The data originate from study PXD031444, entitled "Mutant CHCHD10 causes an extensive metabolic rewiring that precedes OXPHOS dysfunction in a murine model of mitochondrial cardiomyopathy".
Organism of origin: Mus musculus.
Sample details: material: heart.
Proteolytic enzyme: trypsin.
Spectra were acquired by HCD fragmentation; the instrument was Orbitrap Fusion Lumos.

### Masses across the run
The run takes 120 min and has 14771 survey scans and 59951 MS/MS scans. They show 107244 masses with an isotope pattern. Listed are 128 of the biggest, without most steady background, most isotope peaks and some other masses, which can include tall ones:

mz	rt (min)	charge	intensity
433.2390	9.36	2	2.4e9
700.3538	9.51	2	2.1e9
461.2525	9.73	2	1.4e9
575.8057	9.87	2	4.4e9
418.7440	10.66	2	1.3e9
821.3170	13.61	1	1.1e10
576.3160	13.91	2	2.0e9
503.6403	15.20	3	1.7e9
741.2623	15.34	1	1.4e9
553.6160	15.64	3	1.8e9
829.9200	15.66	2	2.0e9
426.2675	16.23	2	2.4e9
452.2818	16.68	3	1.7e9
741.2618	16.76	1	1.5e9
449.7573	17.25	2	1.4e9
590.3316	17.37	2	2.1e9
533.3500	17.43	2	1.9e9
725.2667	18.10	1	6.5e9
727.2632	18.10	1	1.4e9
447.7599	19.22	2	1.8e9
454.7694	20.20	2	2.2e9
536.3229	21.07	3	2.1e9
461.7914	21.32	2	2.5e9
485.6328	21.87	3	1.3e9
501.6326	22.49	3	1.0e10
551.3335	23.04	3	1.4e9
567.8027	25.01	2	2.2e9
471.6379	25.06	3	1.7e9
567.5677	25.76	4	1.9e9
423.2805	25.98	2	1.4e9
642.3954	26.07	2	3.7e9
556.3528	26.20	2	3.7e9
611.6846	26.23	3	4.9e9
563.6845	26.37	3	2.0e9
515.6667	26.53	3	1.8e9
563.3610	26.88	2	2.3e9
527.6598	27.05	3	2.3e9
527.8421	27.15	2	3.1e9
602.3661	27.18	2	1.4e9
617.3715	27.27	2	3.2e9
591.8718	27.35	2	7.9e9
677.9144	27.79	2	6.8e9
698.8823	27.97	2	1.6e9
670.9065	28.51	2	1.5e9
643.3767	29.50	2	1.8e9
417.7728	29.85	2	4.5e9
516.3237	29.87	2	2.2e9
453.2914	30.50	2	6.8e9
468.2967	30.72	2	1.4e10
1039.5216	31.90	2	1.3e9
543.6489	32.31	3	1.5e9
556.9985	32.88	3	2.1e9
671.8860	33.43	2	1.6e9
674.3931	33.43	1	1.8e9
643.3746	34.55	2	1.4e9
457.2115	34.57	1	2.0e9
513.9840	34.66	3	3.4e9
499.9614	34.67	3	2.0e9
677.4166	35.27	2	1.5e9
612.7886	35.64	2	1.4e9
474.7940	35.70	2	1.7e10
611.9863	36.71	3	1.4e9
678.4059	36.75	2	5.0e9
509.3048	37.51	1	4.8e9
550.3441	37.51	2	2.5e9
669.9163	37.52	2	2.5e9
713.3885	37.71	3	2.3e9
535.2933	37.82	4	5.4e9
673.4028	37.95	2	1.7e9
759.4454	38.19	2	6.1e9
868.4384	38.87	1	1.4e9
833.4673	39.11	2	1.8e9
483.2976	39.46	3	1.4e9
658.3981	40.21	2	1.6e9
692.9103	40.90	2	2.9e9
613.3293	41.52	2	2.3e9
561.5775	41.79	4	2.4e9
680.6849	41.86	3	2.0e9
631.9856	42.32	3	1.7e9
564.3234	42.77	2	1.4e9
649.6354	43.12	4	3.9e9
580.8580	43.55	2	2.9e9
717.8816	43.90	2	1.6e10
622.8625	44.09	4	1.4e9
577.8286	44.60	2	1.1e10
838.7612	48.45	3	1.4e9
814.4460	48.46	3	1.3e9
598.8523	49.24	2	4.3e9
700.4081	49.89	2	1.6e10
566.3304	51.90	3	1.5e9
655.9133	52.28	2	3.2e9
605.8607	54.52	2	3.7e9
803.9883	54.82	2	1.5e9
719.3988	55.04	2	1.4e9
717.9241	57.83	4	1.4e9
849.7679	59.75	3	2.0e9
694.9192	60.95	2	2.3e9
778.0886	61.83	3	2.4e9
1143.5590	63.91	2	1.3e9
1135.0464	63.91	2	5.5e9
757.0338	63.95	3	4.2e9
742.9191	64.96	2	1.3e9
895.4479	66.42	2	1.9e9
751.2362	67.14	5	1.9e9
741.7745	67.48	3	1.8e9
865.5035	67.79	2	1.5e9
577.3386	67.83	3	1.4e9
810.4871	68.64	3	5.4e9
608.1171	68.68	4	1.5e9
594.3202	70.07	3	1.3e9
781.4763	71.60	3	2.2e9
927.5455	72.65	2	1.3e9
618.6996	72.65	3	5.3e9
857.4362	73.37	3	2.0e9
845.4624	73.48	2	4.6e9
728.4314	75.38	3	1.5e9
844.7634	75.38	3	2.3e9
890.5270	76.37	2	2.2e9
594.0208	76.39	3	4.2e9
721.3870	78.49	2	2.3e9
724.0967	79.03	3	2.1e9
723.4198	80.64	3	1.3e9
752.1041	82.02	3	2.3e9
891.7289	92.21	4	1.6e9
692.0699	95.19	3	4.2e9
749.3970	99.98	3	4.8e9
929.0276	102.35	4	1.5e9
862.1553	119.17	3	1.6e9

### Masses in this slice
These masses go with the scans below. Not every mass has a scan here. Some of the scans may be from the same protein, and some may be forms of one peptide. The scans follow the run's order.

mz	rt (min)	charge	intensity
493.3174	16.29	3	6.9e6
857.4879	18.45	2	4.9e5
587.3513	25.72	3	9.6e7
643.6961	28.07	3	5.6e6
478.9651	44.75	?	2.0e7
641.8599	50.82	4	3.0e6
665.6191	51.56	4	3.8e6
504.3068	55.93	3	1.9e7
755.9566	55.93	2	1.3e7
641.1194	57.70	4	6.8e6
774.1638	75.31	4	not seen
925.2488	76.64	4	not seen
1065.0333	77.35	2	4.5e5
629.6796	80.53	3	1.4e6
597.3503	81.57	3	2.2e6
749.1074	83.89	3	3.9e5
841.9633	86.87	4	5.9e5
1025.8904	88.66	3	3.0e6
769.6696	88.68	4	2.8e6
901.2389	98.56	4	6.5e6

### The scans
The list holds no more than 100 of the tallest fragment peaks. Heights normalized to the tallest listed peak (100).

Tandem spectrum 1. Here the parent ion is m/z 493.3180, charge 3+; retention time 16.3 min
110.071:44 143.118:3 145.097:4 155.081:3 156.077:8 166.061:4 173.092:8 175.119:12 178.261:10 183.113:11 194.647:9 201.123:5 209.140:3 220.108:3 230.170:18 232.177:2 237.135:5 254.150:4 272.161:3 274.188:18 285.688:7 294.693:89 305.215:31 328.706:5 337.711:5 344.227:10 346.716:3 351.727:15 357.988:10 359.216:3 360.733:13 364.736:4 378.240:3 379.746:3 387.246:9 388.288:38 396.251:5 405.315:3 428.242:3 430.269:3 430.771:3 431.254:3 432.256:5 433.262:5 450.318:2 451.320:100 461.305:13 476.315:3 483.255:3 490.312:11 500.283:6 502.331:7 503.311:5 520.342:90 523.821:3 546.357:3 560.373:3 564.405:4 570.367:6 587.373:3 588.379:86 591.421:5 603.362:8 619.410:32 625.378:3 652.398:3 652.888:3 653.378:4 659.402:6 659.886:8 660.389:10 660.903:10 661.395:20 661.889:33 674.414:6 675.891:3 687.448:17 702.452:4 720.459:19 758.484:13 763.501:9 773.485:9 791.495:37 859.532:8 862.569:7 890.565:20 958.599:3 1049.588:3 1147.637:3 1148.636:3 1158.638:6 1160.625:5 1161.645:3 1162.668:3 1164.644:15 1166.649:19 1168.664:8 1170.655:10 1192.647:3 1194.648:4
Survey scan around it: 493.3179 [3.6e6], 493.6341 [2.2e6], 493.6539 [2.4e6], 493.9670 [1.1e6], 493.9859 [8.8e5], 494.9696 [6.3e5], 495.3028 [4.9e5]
What each peak is: 451.32 [y_1], 520.34 [b_2], 294.69 [y_2^2], 588.38 [y_2], 110.07 [imm. H], 791.50 [b_5], 619.41 [b_3], 305.22 [cleaved tag], 890.57 [b_6], 720.46 [b_4], 687.45 [y_3], 351.73 [b_4-H2O^2], 360.73 [b_4^2], 758.48 [y_4], 183.11 [internal-VT-H2O], 344.23 [y_3^2], 773.49 [b_5-H2O], 387.25 [b_5-H2O^2], 763.50 [a_5], 173.09 [internal-TA], 859.53 [y_5], 502.33 [b_2-H2O], 862.57 [a_6], 570.37 [y_2-H2O], 503.31 [b_2-NH3], 201.12 [internal-VT], 396.25 [b_5^2], 237.14 [internal-VH], 591.42 [a_3], 702.45 [b_4-H2O], 254.15 [internal-VTA-H2O], 145.10 [internal-TA-CO], 430.77 [y_5^2 13C], 430.27 [y_5^2], 958.60 [y_6], 272.16 [internal-VTA], 209.14 [internal-VH-CO], 379.75 [y_4^2], 155.08 [internal-TA-H2O]
Peptide: SK[TMTpro]VTAVHK[TMTpro]
How sure: 0.99
Alternatives: none
Source protein: Isocitrate dehydrogenase [NAD] subunit, mitochondrial (Idh3b, Q91VA7)

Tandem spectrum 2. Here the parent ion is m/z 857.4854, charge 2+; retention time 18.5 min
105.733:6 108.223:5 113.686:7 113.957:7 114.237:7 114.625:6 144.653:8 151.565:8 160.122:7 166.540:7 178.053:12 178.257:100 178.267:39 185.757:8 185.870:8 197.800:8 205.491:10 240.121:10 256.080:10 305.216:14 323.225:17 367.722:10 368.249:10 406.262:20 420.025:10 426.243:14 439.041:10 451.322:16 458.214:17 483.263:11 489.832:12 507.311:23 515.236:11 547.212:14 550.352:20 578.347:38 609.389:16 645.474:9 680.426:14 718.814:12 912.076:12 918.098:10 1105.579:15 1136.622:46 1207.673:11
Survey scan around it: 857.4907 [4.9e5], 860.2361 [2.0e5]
What each peak is: 1136.62 [y_10], 578.35 [b_3], 507.31 [b_2], 406.26 [b_1], 550.35 [a_3], 451.32 [y_1], 609.39 [y_3], 1105.58 [b_10], 305.22 [cleaved tag], 680.43 [y_4], 483.26 [y_8-NH3^2]
Peptide: [TMTpro]-TTAPGGSASAGTK[TMTpro]
How sure: 0.99
Alternatives: none
Source protein: Cytoskeleton-associated protein 5 (Ckap5, A2AGT5)

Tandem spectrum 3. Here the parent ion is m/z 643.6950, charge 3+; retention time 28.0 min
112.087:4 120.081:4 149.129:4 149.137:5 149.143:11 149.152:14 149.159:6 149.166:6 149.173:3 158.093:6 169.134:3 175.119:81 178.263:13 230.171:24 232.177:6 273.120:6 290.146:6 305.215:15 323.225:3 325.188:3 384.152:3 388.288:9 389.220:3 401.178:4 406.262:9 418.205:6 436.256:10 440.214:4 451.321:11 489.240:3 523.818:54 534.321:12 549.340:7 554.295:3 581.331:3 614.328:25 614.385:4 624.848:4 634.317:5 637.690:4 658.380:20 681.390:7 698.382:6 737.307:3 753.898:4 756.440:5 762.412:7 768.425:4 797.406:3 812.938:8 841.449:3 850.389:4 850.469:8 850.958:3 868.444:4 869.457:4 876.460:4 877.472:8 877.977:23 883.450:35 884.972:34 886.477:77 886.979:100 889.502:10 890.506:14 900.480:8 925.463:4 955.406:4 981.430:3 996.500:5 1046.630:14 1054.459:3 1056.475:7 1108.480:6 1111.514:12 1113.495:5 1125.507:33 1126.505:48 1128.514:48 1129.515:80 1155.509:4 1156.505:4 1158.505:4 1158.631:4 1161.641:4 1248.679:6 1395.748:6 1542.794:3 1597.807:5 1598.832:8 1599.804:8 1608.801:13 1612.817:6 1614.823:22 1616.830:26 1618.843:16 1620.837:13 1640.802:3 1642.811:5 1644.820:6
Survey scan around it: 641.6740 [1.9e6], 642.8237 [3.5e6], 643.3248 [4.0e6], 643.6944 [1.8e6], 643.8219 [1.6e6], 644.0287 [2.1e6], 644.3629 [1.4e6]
What each peak is: 175.12 [y_1], 523.82 [y_6^2], 883.45 [b_5], 614.33 [y_5], 877.98 [b_10^2], 658.38 [b_6^2], 305.22 [cleaved tag], 1046.63 [y_6], 534.32 [b_2], 406.26 [b_1], 762.41 [y_10^2], 681.39 [b_3], 158.09 [y_1-NH3], 290.15 [y_2], 418.21 [y_3], 273.12 [y_2-NH3], 1395.75 [y_9], 1248.68 [y_8], 698.38 [y_9^2], 756.44 [b_8^2], 112.09 [imm. R-NH3], 753.90 [y_10-NH3^2], 440.21 [internal-PVQD], 624.85 [y_8^2], 120.08 [imm. F], 401.18 [y_3-NH3], 637.69 [precursor-H2O^3], 768.43 [b_4], 325.19 [internal-PVQ], 581.33 [y_7^2]
Peptide: [TMTpro]-TQFSDK[TMTpro]PVQDR
How sure: 0.99
Alternatives: none
Source protein: Chitinase domain-containing protein 1 (Chid1, Q922Q9)

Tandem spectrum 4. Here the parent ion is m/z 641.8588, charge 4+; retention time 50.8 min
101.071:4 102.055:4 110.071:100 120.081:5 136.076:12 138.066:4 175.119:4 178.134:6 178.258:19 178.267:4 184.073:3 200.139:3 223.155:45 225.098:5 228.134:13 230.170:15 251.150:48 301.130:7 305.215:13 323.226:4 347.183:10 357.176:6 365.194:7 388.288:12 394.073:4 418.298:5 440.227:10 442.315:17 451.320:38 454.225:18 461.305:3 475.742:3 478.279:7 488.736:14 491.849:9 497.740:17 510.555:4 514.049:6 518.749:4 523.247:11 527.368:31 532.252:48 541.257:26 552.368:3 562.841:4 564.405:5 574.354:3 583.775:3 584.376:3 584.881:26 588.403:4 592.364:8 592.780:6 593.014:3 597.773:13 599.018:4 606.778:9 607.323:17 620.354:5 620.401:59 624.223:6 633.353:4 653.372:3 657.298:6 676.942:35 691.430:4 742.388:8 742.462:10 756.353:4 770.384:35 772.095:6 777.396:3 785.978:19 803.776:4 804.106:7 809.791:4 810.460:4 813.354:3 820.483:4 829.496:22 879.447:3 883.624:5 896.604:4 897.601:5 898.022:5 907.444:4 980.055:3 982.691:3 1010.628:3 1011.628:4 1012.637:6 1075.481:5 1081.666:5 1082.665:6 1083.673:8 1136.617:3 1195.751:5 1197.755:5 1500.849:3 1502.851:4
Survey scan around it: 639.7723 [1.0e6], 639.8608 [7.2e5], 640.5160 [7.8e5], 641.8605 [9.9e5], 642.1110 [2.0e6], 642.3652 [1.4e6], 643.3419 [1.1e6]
What each peak is: 110.07 [imm. H], 620.40 [y_6^2], 532.25 [b_9-H2O^2], 251.15 [b_2], 223.16 [a_2], 451.32 [y_1], 676.94 [y_7^2], 770.38 [b_6], 527.37 [y_4^2], 541.26 [b_9^2], 584.88 [y_5^2], 829.50 [y_10^2], 785.98 [y_9^2], 454.23 [b_7^2], 607.32 [b_5], 442.32 [y_2^2], 497.74 [b_8^2], 488.74 [b_8-H2O^2], 597.77 [b_10-H2O^2], 228.13 [internal-LN], 305.22 [cleaved tag], 136.08 [imm. Y], 742.46 [y_8^2], 347.18 [b_3-H2O], 491.85 [y_3^2], 606.78 [b_10^2], 742.39 [a_6], 365.19 [b_3], 301.13 [internal-YH], 478.28 [b_4], 357.18 [internal-NLE], 772.10 [y_15^3], 883.62 [y_2], 898.02 [y_11^2], 225.10 [internal-HS], 820.48 [y_10-H2O^2], 599.02 [y_11^3], 809.79 [y_16^3], 756.35 [b_13^2], 907.44 [b_7], 102.06 [imm. E], 653.37 [y_12^3], 200.14 [internal-LN-CO], 879.45 [a_7], 982.69 [y_3]
Peptide: HLNLEYHSSMIADAVK[TMTpro]K[TMTpro]
How sure: 0.99
Alternatives: none
Source protein: Isocitrate dehydrogenase [NAD] subunit, mitochondrial (Idh3b, Q91VA7)

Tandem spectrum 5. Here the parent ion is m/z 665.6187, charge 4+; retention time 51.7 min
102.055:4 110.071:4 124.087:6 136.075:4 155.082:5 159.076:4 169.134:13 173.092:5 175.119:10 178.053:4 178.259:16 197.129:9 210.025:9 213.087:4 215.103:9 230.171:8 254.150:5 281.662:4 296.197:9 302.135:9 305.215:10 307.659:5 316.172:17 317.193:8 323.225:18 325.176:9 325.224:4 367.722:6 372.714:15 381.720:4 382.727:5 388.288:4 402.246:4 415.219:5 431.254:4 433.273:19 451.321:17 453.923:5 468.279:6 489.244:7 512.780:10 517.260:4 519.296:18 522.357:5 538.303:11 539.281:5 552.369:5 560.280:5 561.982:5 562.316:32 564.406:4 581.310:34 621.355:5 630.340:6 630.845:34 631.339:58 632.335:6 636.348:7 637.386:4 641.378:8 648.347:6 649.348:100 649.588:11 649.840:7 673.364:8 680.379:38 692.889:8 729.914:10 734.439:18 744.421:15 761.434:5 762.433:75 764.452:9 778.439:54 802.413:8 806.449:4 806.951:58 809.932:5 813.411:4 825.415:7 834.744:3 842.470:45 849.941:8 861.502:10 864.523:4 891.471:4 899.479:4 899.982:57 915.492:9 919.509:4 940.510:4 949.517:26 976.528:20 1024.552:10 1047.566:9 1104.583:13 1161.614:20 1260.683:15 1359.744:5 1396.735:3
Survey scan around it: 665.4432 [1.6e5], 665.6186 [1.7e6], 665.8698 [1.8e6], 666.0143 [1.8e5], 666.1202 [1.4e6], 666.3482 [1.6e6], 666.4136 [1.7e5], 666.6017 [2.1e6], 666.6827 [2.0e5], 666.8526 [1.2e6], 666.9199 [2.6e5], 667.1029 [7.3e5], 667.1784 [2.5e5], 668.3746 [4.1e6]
What each peak is: 842.47 [b_12^2], 976.53 [y_7], 734.44 [y_4], 451.32 [y_1], 305.22 [cleaved tag], 692.89 [b_9^2], 636.35 [b_8^2], 367.72 [y_4^2], 561.98 [b_12^3], 522.36 [y_2], 637.39 [y_3], 110.07 [imm. H], 102.06 [imm. E], 919.51 [y_6]
Peptide: [TMTpro]-NRHEIAVM[Oxidation]LLEGGANPDAK[TMTpro]
How sure: 0.90
Alternatives: none
Source protein: 26S proteasome non-ATPase regulatory subunit 10 (Psmd10, Q9Z2X2)

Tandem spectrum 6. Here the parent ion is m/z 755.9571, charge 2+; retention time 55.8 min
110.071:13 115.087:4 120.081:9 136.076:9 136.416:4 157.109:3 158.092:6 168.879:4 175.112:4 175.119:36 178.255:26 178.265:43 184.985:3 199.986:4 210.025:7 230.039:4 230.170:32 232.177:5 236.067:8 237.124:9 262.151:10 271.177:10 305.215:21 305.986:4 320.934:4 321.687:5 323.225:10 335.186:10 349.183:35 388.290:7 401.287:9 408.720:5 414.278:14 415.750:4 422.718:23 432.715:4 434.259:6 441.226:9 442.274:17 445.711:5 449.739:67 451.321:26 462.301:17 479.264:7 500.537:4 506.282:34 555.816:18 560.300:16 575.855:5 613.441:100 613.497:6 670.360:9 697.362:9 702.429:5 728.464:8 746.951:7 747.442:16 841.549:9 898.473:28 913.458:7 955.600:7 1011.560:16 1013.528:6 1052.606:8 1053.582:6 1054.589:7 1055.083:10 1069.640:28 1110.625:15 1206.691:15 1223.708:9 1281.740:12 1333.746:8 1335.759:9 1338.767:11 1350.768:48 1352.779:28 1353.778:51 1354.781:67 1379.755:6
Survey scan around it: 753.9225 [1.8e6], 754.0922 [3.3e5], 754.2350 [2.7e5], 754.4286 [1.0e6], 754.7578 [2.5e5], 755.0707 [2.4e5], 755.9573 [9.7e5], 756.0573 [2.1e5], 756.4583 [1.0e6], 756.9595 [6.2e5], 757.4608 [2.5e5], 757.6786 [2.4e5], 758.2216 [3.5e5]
What each peak is: 613.44 [y_5], 449.74 [b_5^2], 175.12 [y_1], 506.28 [b_6^2], 1069.64 [y_9], 898.47 [b_5], 305.22 [cleaved tag], 555.82 [b_7^2], 442.27 [b_1], 747.44 [precursor-NH3^2], 1011.56 [b_6], 1110.63 [b_7], 1206.69 [b_8-NH3], 414.28 [a_1], 110.07 [imm. H], 271.18 [y_2-NH3], 401.29 [y_3], 841.55 [y_7], 1223.71 [b_8], 670.36 [b_3], 441.23 [b_5-NH3^2], 728.46 [y_6], 1052.61 [y_9-NH3], 746.95 [precursor-H2O^2], 955.60 [y_8], 158.09 [y_1-NH3], 157.11 [y_1-H2O]
Peptide: [TMTpro]-HNNLDLVIIR
How sure: 0.99
Alternatives: none
Source protein: Isocitrate dehydrogenase [NAD] subunit, mitochondrial (Idh3b, Q91VA7)

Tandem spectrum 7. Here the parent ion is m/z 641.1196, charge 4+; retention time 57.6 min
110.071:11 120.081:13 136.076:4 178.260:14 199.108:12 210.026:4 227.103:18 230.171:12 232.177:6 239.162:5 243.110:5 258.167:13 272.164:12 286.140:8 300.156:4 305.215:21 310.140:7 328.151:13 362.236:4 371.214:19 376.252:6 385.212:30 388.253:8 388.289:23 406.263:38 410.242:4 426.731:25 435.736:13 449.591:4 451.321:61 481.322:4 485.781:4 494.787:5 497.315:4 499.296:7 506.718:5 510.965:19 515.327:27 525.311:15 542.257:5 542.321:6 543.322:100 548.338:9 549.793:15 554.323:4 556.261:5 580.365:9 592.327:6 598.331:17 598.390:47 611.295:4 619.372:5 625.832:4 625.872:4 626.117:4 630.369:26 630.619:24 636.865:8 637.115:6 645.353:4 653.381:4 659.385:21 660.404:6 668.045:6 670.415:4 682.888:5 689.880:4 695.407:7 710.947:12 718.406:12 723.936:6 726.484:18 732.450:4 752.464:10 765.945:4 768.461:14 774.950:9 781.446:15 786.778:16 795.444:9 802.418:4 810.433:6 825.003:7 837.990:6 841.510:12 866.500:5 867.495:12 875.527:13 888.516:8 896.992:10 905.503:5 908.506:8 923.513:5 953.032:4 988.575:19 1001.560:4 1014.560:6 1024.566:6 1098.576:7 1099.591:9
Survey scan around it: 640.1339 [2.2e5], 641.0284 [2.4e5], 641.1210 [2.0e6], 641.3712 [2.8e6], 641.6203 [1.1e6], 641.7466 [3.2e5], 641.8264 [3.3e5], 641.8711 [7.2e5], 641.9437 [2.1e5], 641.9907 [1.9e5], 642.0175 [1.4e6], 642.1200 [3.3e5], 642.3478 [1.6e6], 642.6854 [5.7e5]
What each peak is: 451.32 [y_1], 305.22 [cleaved tag], 120.08 [imm. F], 718.41 [b_9^2], 580.37 [y_2], 774.95 [b_10^2], 636.87 [precursor-NH3^4], 637.12 [precursor-NH3^4 13C], 376.25 [b_1], 682.89 [b_8^2], 866.50 [y_5], 645.35 [b_4], 765.95 [b_10-H2O^2]
Peptide: [TMTpro]-APGDTAK[TMTpro]DALFASQEK[TMTpro]
How sure: 0.90
Alternatives: none
Source protein: Peroxisomal biogenesis factor 19 (Pex19, Q8VCI5)

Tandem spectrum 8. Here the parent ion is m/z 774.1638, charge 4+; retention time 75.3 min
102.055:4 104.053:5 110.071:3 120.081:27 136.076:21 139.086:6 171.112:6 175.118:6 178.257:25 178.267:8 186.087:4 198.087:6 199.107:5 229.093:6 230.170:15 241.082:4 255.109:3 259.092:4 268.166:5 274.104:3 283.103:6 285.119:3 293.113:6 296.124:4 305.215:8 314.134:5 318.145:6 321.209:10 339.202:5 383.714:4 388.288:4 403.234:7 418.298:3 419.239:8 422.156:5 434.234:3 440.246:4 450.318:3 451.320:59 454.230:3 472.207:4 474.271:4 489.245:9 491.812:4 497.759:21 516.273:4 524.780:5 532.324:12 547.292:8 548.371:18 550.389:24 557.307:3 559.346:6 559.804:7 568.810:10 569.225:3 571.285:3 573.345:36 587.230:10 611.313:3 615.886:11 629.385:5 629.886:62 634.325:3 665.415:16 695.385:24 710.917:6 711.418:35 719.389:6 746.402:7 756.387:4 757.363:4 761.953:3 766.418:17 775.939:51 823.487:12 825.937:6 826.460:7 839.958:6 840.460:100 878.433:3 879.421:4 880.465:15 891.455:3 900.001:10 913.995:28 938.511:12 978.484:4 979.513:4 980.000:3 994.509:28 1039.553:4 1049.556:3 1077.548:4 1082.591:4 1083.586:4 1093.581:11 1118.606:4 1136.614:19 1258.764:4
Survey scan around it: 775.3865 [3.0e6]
What each peak is: 840.46 [b_9^2], 629.89 [b_6^2], 451.32 [y_1], 775.94 [b_8^2], 573.35 [b_5^2], 711.42 [b_7^2], 914.00 [b_10^2], 120.08 [imm. F], 550.39 [y_2], 136.08 [imm. Y], 1136.61 [y_8], 665.42 [y_3], 823.49 [y_5], 938.51 [y_6], 568.81 [y_8^2], 587.23 [internal-PTDGTD], 305.22 [cleaved tag], 559.80 [y_8-H2O^2], 293.11 [internal-YE], 171.11 [internal-PT-CO], 199.11 [internal-PT], 314.13 [internal-PTD], 422.16 [internal-YEE], 104.05 [imm. M], 102.06 [imm. E], 491.81 [b_4^2], 259.09 [internal-EE], 1118.61 [y_8-H2O], 979.51 [b_11^2], 296.12 [internal-PTD-H2O], 472.21 [internal-PTDGT], 1258.76 [b_6], 241.08 [internal-EE-H2O], 1039.55 [y_7], 274.10 [internal-TDG], 569.23 [internal-YEEF], 634.33 [y_9^2]
Peptide: [TMTpro]-K[TMTpro]TGSYIYEEFMPTDGTDVK[TMTpro]
How sure: 0.99
Alternatives: none
Source protein: Inositol hexakisphosphate and diphosphoinositol-pentakisphosphate kinase 2 (Ppip5k2, Q6ZQB6) (or a close relative)

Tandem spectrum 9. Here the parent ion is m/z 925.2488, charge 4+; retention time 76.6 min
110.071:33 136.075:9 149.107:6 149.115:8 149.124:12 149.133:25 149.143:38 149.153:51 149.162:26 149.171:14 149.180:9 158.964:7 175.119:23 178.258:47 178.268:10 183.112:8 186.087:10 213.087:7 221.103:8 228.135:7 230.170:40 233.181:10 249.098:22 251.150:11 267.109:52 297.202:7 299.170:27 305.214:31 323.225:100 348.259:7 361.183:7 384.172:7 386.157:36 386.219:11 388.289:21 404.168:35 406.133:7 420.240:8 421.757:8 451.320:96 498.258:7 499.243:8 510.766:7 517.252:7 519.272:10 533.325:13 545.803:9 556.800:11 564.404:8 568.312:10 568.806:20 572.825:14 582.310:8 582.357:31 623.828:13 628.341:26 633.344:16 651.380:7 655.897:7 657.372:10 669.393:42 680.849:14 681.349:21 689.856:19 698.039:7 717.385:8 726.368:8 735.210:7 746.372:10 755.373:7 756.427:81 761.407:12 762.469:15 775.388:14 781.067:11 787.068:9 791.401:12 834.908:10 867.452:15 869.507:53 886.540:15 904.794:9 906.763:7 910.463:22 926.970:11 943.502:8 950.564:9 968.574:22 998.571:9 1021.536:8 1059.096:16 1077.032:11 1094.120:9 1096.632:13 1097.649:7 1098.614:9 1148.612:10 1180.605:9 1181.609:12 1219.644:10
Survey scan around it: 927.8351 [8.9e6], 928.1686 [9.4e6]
What each peak is: 451.32 [y_1], 756.43 [y_4], 869.51 [y_5], 669.39 [y_3], 110.07 [imm. H], 582.36 [y_2], 305.21 [cleaved tag], 968.57 [y_6], 681.35 [b_9-NH3^2], 568.81 [b_7^2], 689.86 [b_9^2], 867.45 [b_17^3], 680.85 [b_9-H2O^2], 1096.63 [y_7], 623.83 [b_8-H2O^2], 519.27 [b_6^2], 746.37 [b_10-H2O^2], 1094.12 [y_14^2], 950.56 [y_11^2], 755.37 [b_10^2], 651.38 [y_3-H2O]
Peptide: [TMTpro]-EHHLSEVQNMASEEK[TMTpro]LEQVLSSMK[TMTpro] picked at isotope +2
How sure: 0.99
Alternatives: none
Source protein: Isocitrate dehydrogenase [NAD] subunit, mitochondrial (Idh3b, Q91VA7)

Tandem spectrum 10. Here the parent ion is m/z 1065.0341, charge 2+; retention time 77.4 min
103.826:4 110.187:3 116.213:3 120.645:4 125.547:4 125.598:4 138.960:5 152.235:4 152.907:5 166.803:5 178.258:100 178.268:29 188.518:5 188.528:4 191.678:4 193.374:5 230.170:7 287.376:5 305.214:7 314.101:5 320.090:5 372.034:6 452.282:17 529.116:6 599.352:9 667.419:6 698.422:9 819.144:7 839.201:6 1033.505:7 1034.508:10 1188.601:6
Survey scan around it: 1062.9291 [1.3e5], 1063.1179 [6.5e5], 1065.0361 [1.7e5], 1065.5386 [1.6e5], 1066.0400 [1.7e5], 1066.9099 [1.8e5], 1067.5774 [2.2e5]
What each peak is: 452.28 [b_1], 599.35 [b_2], 698.42 [b_3], 305.21 [cleaved tag], 1033.51 [y_9]
Peptide: [TMTpro]-FFVGPEDAEINPGNYR
How sure: 0.75
Alternatives: none
Source protein: Inositol hexakisphosphate and diphosphoinositol-pentakisphosphate kinase 2 (Ppip5k2, Q6ZQB6), if the peptide is right

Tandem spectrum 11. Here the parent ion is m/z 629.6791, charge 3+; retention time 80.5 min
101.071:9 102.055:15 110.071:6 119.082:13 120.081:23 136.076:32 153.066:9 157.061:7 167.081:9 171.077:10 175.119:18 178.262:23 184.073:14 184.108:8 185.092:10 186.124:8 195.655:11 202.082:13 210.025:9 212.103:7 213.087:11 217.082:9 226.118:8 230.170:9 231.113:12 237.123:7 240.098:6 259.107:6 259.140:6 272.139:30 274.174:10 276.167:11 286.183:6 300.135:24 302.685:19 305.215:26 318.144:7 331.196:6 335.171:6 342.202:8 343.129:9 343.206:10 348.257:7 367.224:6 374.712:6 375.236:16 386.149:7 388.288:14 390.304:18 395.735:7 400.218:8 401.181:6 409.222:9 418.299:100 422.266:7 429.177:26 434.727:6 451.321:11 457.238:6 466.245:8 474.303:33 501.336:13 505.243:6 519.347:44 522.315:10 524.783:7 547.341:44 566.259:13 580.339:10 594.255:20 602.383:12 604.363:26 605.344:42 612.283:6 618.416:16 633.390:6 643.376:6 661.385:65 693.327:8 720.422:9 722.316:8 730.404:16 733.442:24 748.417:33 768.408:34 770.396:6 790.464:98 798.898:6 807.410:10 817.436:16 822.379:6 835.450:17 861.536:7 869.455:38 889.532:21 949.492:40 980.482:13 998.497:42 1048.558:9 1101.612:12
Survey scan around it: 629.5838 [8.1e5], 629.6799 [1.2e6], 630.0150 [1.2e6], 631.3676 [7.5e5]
What each peak is: 418.30 [b_1], 790.46 [b_5], 519.35 [b_2], 605.34 [y_5], 998.50 [y_8], 869.46 [y_7], 768.41 [y_6], 474.30 [y_4], 136.08 [imm. Y], 305.22 [cleaved tag], 733.44 [b_4], 889.53 [b_6], 390.30 [a_1], 175.12 [y_1], 618.42 [b_3], 375.24 [y_3], 102.06 [imm. E], 501.34 [b_2-H2O], 980.48 [y_8-H2O], 1101.61 [b_8-H2O], 276.17 [y_2], 861.54 [a_6], 259.14 [y_2-NH3]
Peptide: [TMTpro]-LTVDGVETYMVVTR
How sure: 0.99
Alternatives: none
Source protein: Phosphatidylinositol 5-phosphate 4-kinase type-2 beta (Pip4k2b, Q80XI4)

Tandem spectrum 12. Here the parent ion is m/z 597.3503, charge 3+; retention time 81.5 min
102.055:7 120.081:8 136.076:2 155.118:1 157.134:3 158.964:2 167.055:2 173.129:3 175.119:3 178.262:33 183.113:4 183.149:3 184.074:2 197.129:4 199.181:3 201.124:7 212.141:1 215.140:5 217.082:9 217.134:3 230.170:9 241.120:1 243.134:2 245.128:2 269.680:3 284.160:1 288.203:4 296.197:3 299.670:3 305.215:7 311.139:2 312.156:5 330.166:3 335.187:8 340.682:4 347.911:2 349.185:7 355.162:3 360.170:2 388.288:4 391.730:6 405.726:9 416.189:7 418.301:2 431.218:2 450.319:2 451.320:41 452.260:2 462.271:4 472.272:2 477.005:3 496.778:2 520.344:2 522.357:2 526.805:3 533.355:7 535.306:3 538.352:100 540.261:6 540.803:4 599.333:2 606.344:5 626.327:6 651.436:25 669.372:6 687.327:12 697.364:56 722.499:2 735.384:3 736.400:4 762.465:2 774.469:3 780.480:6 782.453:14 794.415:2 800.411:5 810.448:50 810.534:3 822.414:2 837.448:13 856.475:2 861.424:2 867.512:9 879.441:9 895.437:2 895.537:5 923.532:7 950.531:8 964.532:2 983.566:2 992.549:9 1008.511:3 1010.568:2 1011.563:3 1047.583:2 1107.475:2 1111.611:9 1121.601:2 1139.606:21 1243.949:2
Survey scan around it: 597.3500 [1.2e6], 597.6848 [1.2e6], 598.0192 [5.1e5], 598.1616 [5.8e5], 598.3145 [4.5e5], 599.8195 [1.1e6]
What each peak is: 538.35 [y_2], 697.36 [b_7], 810.45 [b_8], 451.32 [y_1], 651.44 [y_3], 1139.61 [b_11], 782.45 [a_8], 992.55 [b_10-H2O], 867.51 [y_5], 217.08 [internal-SE], 405.73 [b_8^2], 1111.61 [a_11], 923.53 [b_9], 102.06 [imm. E], 349.19 [b_7^2], 201.12 [internal-LS], 305.22 [cleaved tag], 416.19 [b_4], 669.37 [a_7], 626.33 [b_6], 780.48 [y_4], 312.16 [internal-LSE-H2O], 895.54 [a_9], 215.14 [internal-EI-CO], 183.11 [internal-LS-H2O], 462.27 [b_9^2], 330.17 [internal-LSE], 173.13 [internal-LS-CO], 269.68 [y_2^2], 1011.56 [b_10 13C], 243.13 [internal-EI], 1010.57 [b_10], 520.34 [y_2-H2O], 496.78 [b_10-H2O^2], 1121.60 [b_11-H2O], 762.47 [y_4-H2O]
Peptide: SGRDPLAILSEISK[TMTpro]
How sure: 0.99
Alternatives: none
Source protein: Cdc42-interacting protein 4 (Trip10, Q8CJ53)

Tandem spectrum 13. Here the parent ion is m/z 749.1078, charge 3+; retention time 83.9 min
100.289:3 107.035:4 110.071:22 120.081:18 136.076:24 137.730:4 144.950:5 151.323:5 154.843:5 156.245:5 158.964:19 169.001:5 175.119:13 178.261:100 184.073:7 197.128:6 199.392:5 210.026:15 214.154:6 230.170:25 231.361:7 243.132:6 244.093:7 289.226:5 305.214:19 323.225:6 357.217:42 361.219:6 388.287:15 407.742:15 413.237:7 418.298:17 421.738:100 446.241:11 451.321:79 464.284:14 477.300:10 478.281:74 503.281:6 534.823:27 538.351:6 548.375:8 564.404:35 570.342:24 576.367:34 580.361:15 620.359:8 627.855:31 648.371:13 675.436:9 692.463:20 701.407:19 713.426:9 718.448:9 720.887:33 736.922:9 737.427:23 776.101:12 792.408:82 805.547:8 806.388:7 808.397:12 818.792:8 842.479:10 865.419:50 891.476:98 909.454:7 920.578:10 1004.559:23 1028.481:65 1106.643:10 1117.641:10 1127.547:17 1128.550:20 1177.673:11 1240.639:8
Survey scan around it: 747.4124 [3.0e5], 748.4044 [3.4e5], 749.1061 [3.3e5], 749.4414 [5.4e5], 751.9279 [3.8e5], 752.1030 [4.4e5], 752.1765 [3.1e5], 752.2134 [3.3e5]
What each peak is: 421.74 [b_5^2], 451.32 [y_1], 478.28 [b_6^2], 357.22 [b_4^2], 564.40 [y_2], 576.37 [b_3], 720.89 [b_11^2], 627.86 [b_9^2], 534.82 [b_7^2], 570.34 [b_8^2], 110.07 [imm. H], 692.46 [y_3], 305.21 [cleaved tag], 1177.67 [y_8], 477.30 [b_2], 920.58 [y_5], 1106.64 [y_7], 713.43 [b_4], 675.44 [y_3-NH3], 548.38 [a_3], 805.55 [y_4], 413.24 [internal-LLAD]
Peptide: [TMTpro]-TAVHELLADADIQLK[TMTpro]
How sure: 0.99
Alternatives: none
Source protein: Laminin subunit alpha-3 (Lama3, Q61789)
Probably mixed in: [TMTpro]-ISDGDVILVYGC[Carbamidomethyl]SSLVSR (3+), giving 175.12 [y_1], 361.22 [y_3], 620.36 [b_3], 648.37 [y_6], 792.41 [b_5], 808.40 [y_7], 865.42 [y_8], 891.48 [b_6], 1004.56 [b_7], 1028.48 [y_9], 1117.64 [b_8], 1127.55 [y_10], 1240.64 [y_11]

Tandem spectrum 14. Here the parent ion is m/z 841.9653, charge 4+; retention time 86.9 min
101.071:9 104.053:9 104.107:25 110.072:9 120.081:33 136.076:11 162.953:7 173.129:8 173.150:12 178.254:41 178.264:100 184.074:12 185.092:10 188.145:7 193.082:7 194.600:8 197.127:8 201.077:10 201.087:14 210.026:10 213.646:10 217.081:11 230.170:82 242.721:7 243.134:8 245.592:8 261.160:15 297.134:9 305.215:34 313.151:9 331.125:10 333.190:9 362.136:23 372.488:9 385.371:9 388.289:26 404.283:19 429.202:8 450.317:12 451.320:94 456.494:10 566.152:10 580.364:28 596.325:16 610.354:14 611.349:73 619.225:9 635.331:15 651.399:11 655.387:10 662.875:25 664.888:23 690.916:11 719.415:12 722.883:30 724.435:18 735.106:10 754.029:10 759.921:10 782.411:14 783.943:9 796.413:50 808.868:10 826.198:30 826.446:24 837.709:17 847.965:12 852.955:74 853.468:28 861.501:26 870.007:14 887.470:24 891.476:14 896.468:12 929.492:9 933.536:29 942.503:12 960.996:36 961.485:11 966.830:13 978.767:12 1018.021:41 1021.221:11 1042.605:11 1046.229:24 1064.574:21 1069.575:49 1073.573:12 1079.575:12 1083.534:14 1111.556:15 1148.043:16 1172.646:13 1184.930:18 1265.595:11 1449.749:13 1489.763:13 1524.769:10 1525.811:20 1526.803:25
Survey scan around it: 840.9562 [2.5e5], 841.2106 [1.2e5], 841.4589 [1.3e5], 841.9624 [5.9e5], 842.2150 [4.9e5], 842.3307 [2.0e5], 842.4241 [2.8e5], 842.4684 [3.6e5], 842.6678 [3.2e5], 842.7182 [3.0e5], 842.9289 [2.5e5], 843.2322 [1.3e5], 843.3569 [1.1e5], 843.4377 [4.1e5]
What each peak is: 451.32 [y_1], 305.22 [cleaved tag], 120.08 [imm. F], 580.36 [y_2], 662.88 [b_6^2], 664.89 [y_8^2], 837.71 [precursor-NH3^4], 635.33 [b_3], 891.48 [b_17^3], 719.42 [b_7^2], 847.97 [b_9^2], 101.07 [imm. Q]
Peptide: [TMTpro]-SNEK[TMTpro]QELQELNDRFANFIEK[TMTpro]
How sure: 0.90
Alternatives: none
Source protein: Peripherin (Prph, P15331)

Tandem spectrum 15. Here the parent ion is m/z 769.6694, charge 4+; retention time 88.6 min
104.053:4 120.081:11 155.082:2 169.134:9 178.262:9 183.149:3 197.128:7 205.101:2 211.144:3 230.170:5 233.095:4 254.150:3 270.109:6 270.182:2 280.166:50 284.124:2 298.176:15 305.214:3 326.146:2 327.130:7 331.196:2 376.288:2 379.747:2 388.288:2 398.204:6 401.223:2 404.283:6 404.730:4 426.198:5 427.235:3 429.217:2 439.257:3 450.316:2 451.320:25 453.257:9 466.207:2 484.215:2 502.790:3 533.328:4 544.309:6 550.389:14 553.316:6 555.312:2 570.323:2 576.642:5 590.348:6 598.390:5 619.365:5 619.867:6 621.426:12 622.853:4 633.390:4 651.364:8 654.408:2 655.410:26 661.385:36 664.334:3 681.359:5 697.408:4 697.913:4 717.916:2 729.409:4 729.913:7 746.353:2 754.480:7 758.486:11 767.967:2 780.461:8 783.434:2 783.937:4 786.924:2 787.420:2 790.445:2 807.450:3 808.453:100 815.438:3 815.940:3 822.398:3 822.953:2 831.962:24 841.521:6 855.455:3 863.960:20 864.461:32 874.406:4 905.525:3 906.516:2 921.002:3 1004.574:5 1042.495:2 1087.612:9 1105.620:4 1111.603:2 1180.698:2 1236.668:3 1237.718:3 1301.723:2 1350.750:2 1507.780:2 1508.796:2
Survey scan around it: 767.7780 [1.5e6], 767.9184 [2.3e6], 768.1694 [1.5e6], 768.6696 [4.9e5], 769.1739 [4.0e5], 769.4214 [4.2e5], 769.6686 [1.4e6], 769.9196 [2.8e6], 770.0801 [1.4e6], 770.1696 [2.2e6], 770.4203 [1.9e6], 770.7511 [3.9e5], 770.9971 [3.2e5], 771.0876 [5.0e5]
What each peak is: 808.45 [b_5], 280.17 [internal-PVT-H2O], 661.39 [b_4], 864.46 [y_14^2 13C], 451.32 [y_1], 831.96 [y_14-CH4SO^2], 863.96 [y_14^2], 298.18 [internal-PVT], 550.39 [y_2], 621.43 [y_3], 758.49 [y_4], 120.08 [imm. F], 1087.61 [b_8-H2O], 169.13 [internal-PV-CO], 651.36 [y_9^2], 780.46 [a_5], 327.13 [internal-PGDG], 197.13 [internal-PV], 729.91 [y_11^2 13C], 619.87 [y_9-CH4SO^2 13C], 270.11 [internal-PGD], 841.52 [y_5-CH4SO], 590.35 [b_3], 404.28 [b_1], 619.37 [y_9-CH4SO^2], 1004.57 [b_7], 426.20 [internal-PGDGV], 697.91 [y_11-CH4SO^2 13C], 1105.62 [b_8], 104.05 [imm. M], 533.33 [b_2], 633.39 [a_4], 783.94 [y_13-CH4SO^2 13C], 729.41 [y_11^2], 233.10 [internal-TM], 697.41 [y_11-CH4SO^2], 622.85 [y_8^2], 305.21 [cleaved tag], 815.94 [y_13^2 13C], 905.53 [y_5], 1237.72 [y_9-CH4SO], 855.46 [y_14-NH3^2], 815.44 [y_13^2], 254.15 [internal-VGP], 183.15 [internal-LP-CO], 211.14 [internal-LP], 1236.67 [b_9], 783.43 [y_13-CH4SO^2], 155.08 [internal-PG], 787.42 [y_12^2 13C], 1180.70 [y_8-CH4SO], 205.10 [internal-TM-CO], 284.12 [internal-GPE], 379.75 [y_4^2], 429.22 [internal-PVTM], 790.45 [b_5-H2O], 1301.72 [y_9], 376.29 [a_1], 786.92 [y_12^2]
Peptide: [TMTpro]-VEGAFPVTMLPGDGVGPELM[Oxidation]HAVK[TMTpro]
How sure: 0.99
Alternatives: none
Source protein: Isocitrate dehydrogenase [NAD] subunit, mitochondrial (Idh3b, Q91VA7)

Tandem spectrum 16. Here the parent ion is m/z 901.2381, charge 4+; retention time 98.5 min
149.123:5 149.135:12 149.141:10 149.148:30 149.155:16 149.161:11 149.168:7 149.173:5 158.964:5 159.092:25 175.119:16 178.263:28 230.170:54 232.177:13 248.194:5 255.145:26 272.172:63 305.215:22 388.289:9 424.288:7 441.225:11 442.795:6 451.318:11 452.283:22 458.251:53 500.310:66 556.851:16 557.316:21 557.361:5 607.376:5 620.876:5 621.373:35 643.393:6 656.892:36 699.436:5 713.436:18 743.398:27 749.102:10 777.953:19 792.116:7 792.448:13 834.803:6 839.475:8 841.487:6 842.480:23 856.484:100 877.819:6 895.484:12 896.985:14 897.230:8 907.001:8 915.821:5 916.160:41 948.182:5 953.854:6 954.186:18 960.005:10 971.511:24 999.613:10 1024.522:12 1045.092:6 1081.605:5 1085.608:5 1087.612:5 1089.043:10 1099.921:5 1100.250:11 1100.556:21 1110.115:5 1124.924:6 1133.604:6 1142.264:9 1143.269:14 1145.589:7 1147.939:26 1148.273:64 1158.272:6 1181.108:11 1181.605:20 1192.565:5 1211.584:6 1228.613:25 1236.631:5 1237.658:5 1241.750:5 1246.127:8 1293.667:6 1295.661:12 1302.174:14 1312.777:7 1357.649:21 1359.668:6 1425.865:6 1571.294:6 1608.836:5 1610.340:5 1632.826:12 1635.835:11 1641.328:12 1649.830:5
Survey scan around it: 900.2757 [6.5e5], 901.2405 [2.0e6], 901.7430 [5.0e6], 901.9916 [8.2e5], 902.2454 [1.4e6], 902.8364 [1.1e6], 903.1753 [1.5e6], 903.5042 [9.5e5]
What each peak is: 856.48 [y_6], 500.31 [b_3^2], 272.17 [y_2], 458.25 [y_3], 916.16 [b_15^3], 656.89 [b_6^2], 621.37 [b_5^2], 743.40 [y_5], 255.15 [y_2-NH3], 1228.61 [y_9], 159.09 [imm. W], 971.51 [y_7], 842.48 [b_9^2], 452.28 [b_1], 305.22 [cleaved tag], 1357.65 [y_10], 1100.56 [y_8], 557.32 [y_4], 1181.61 [y_16^2 13C], 777.95 [b_8^2], 713.44 [b_7^2], 954.19 [b_16^3 13C], 556.85 [b_4^2], 175.12 [y_1], 1143.27 [b_20^3], 1302.17 [y_18^2], 896.99 [precursor-NH3^4], 792.45 [b_12^3 13C], 895.48 [y_11^2], 1024.52 [y_13^2], 441.23 [y_3-NH3], 1181.11 [y_16^2], 960.01 [y_12^2], 999.61 [b_3], 1089.04 [y_14^2], 749.10 [b_11^3], 907.00 [b_10^2], 897.23 [precursor-NH3^4 13C], 1312.78 [b_6], 792.12 [b_12^3], 424.29 [a_1], 1145.59 [y_15^2], 877.82 [b_14^3], 834.80 [b_13^3], 442.80 [b_2^2], 1293.67 [y_18-NH3^2], 1211.58 [y_9-NH3], 953.85 [b_16^3], 1425.87 [b_7], 1241.75 [b_5], 1236.63 [y_17-H2O^2]
Peptide: [TMTpro]-FK[TMTpro]DLEALEEEK[TMTpro]EQEDLWVWPR
How sure: 0.99
Alternatives: none
Source protein: Brevican core protein (Bcan, Q61361)

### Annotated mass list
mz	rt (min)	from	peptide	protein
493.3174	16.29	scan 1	SK[TMTpro]VTAVHK[TMTpro]	Idh3b
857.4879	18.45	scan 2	[TMTpro]-TTAPGGSASAGTK[TMTpro]	Ckap5
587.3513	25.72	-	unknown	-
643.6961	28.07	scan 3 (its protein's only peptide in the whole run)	[TMTpro]-TQFSDK[TMTpro]PVQDR	Chid1 (rests on one peptide)
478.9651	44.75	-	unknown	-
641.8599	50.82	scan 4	HLNLEYHSSMIADAVK[TMTpro]K[TMTpro]	Idh3b
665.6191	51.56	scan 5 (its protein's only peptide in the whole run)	[TMTpro]-NRHEIAVM[Oxidation]LLEGGANPDAK[TMTpro]	Psmd10 (rests on one peptide)
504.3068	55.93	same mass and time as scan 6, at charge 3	[TMTpro]-HNNLDLVIIR	Idh3b
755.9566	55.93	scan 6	[TMTpro]-HNNLDLVIIR	Idh3b
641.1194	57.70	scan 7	[TMTpro]-APGDTAK[TMTpro]DALFASQEK[TMTpro]	Pex19
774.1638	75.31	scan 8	[TMTpro]-K[TMTpro]TGSYIYEEFMPTDGTDVK[TMTpro]	Ppip5k2 (or a close relative)
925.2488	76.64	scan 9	[TMTpro]-EHHLSEVQNMASEEK[TMTpro]LEQVLSSMK[TMTpro] picked at isotope +2	Idh3b
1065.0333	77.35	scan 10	[TMTpro]-FFVGPEDAEINPGNYR (uncertain)	Ppip5k2, if the peptide is right
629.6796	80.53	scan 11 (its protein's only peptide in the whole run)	[TMTpro]-LTVDGVETYMVVTR	Pip4k2b (rests on one peptide)
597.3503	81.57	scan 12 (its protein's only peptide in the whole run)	SGRDPLAILSEISK[TMTpro]	Trip10 (rests on one peptide)
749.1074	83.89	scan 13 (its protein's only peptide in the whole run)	[TMTpro]-TAVHELLADADIQLK[TMTpro]	Lama3 (rests on one peptide)
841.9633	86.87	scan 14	[TMTpro]-SNEK[TMTpro]QELQELNDRFANFIEK[TMTpro]	Prph
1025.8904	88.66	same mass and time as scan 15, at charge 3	[TMTpro]-VEGAFPVTMLPGDGVGPELM[Oxidation]HAVK[TMTpro]	Idh3b
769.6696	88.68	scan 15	[TMTpro]-VEGAFPVTMLPGDGVGPELM[Oxidation]HAVK[TMTpro]	Idh3b
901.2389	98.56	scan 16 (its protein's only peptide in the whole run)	[TMTpro]-FK[TMTpro]DLEALEEEK[TMTpro]EQEDLWVWPR	Bcan (rests on one peptide)

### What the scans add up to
- Scans 1, 4, 6, 9 and 15: 5 peptides of Isocitrate dehydrogenase [NAD] subunit, mitochondrial (Idh3b, Q91VA7). These scans cover residues 44-67, 81-104, 154-163, 210-217 and 334-350 of its 384 residues.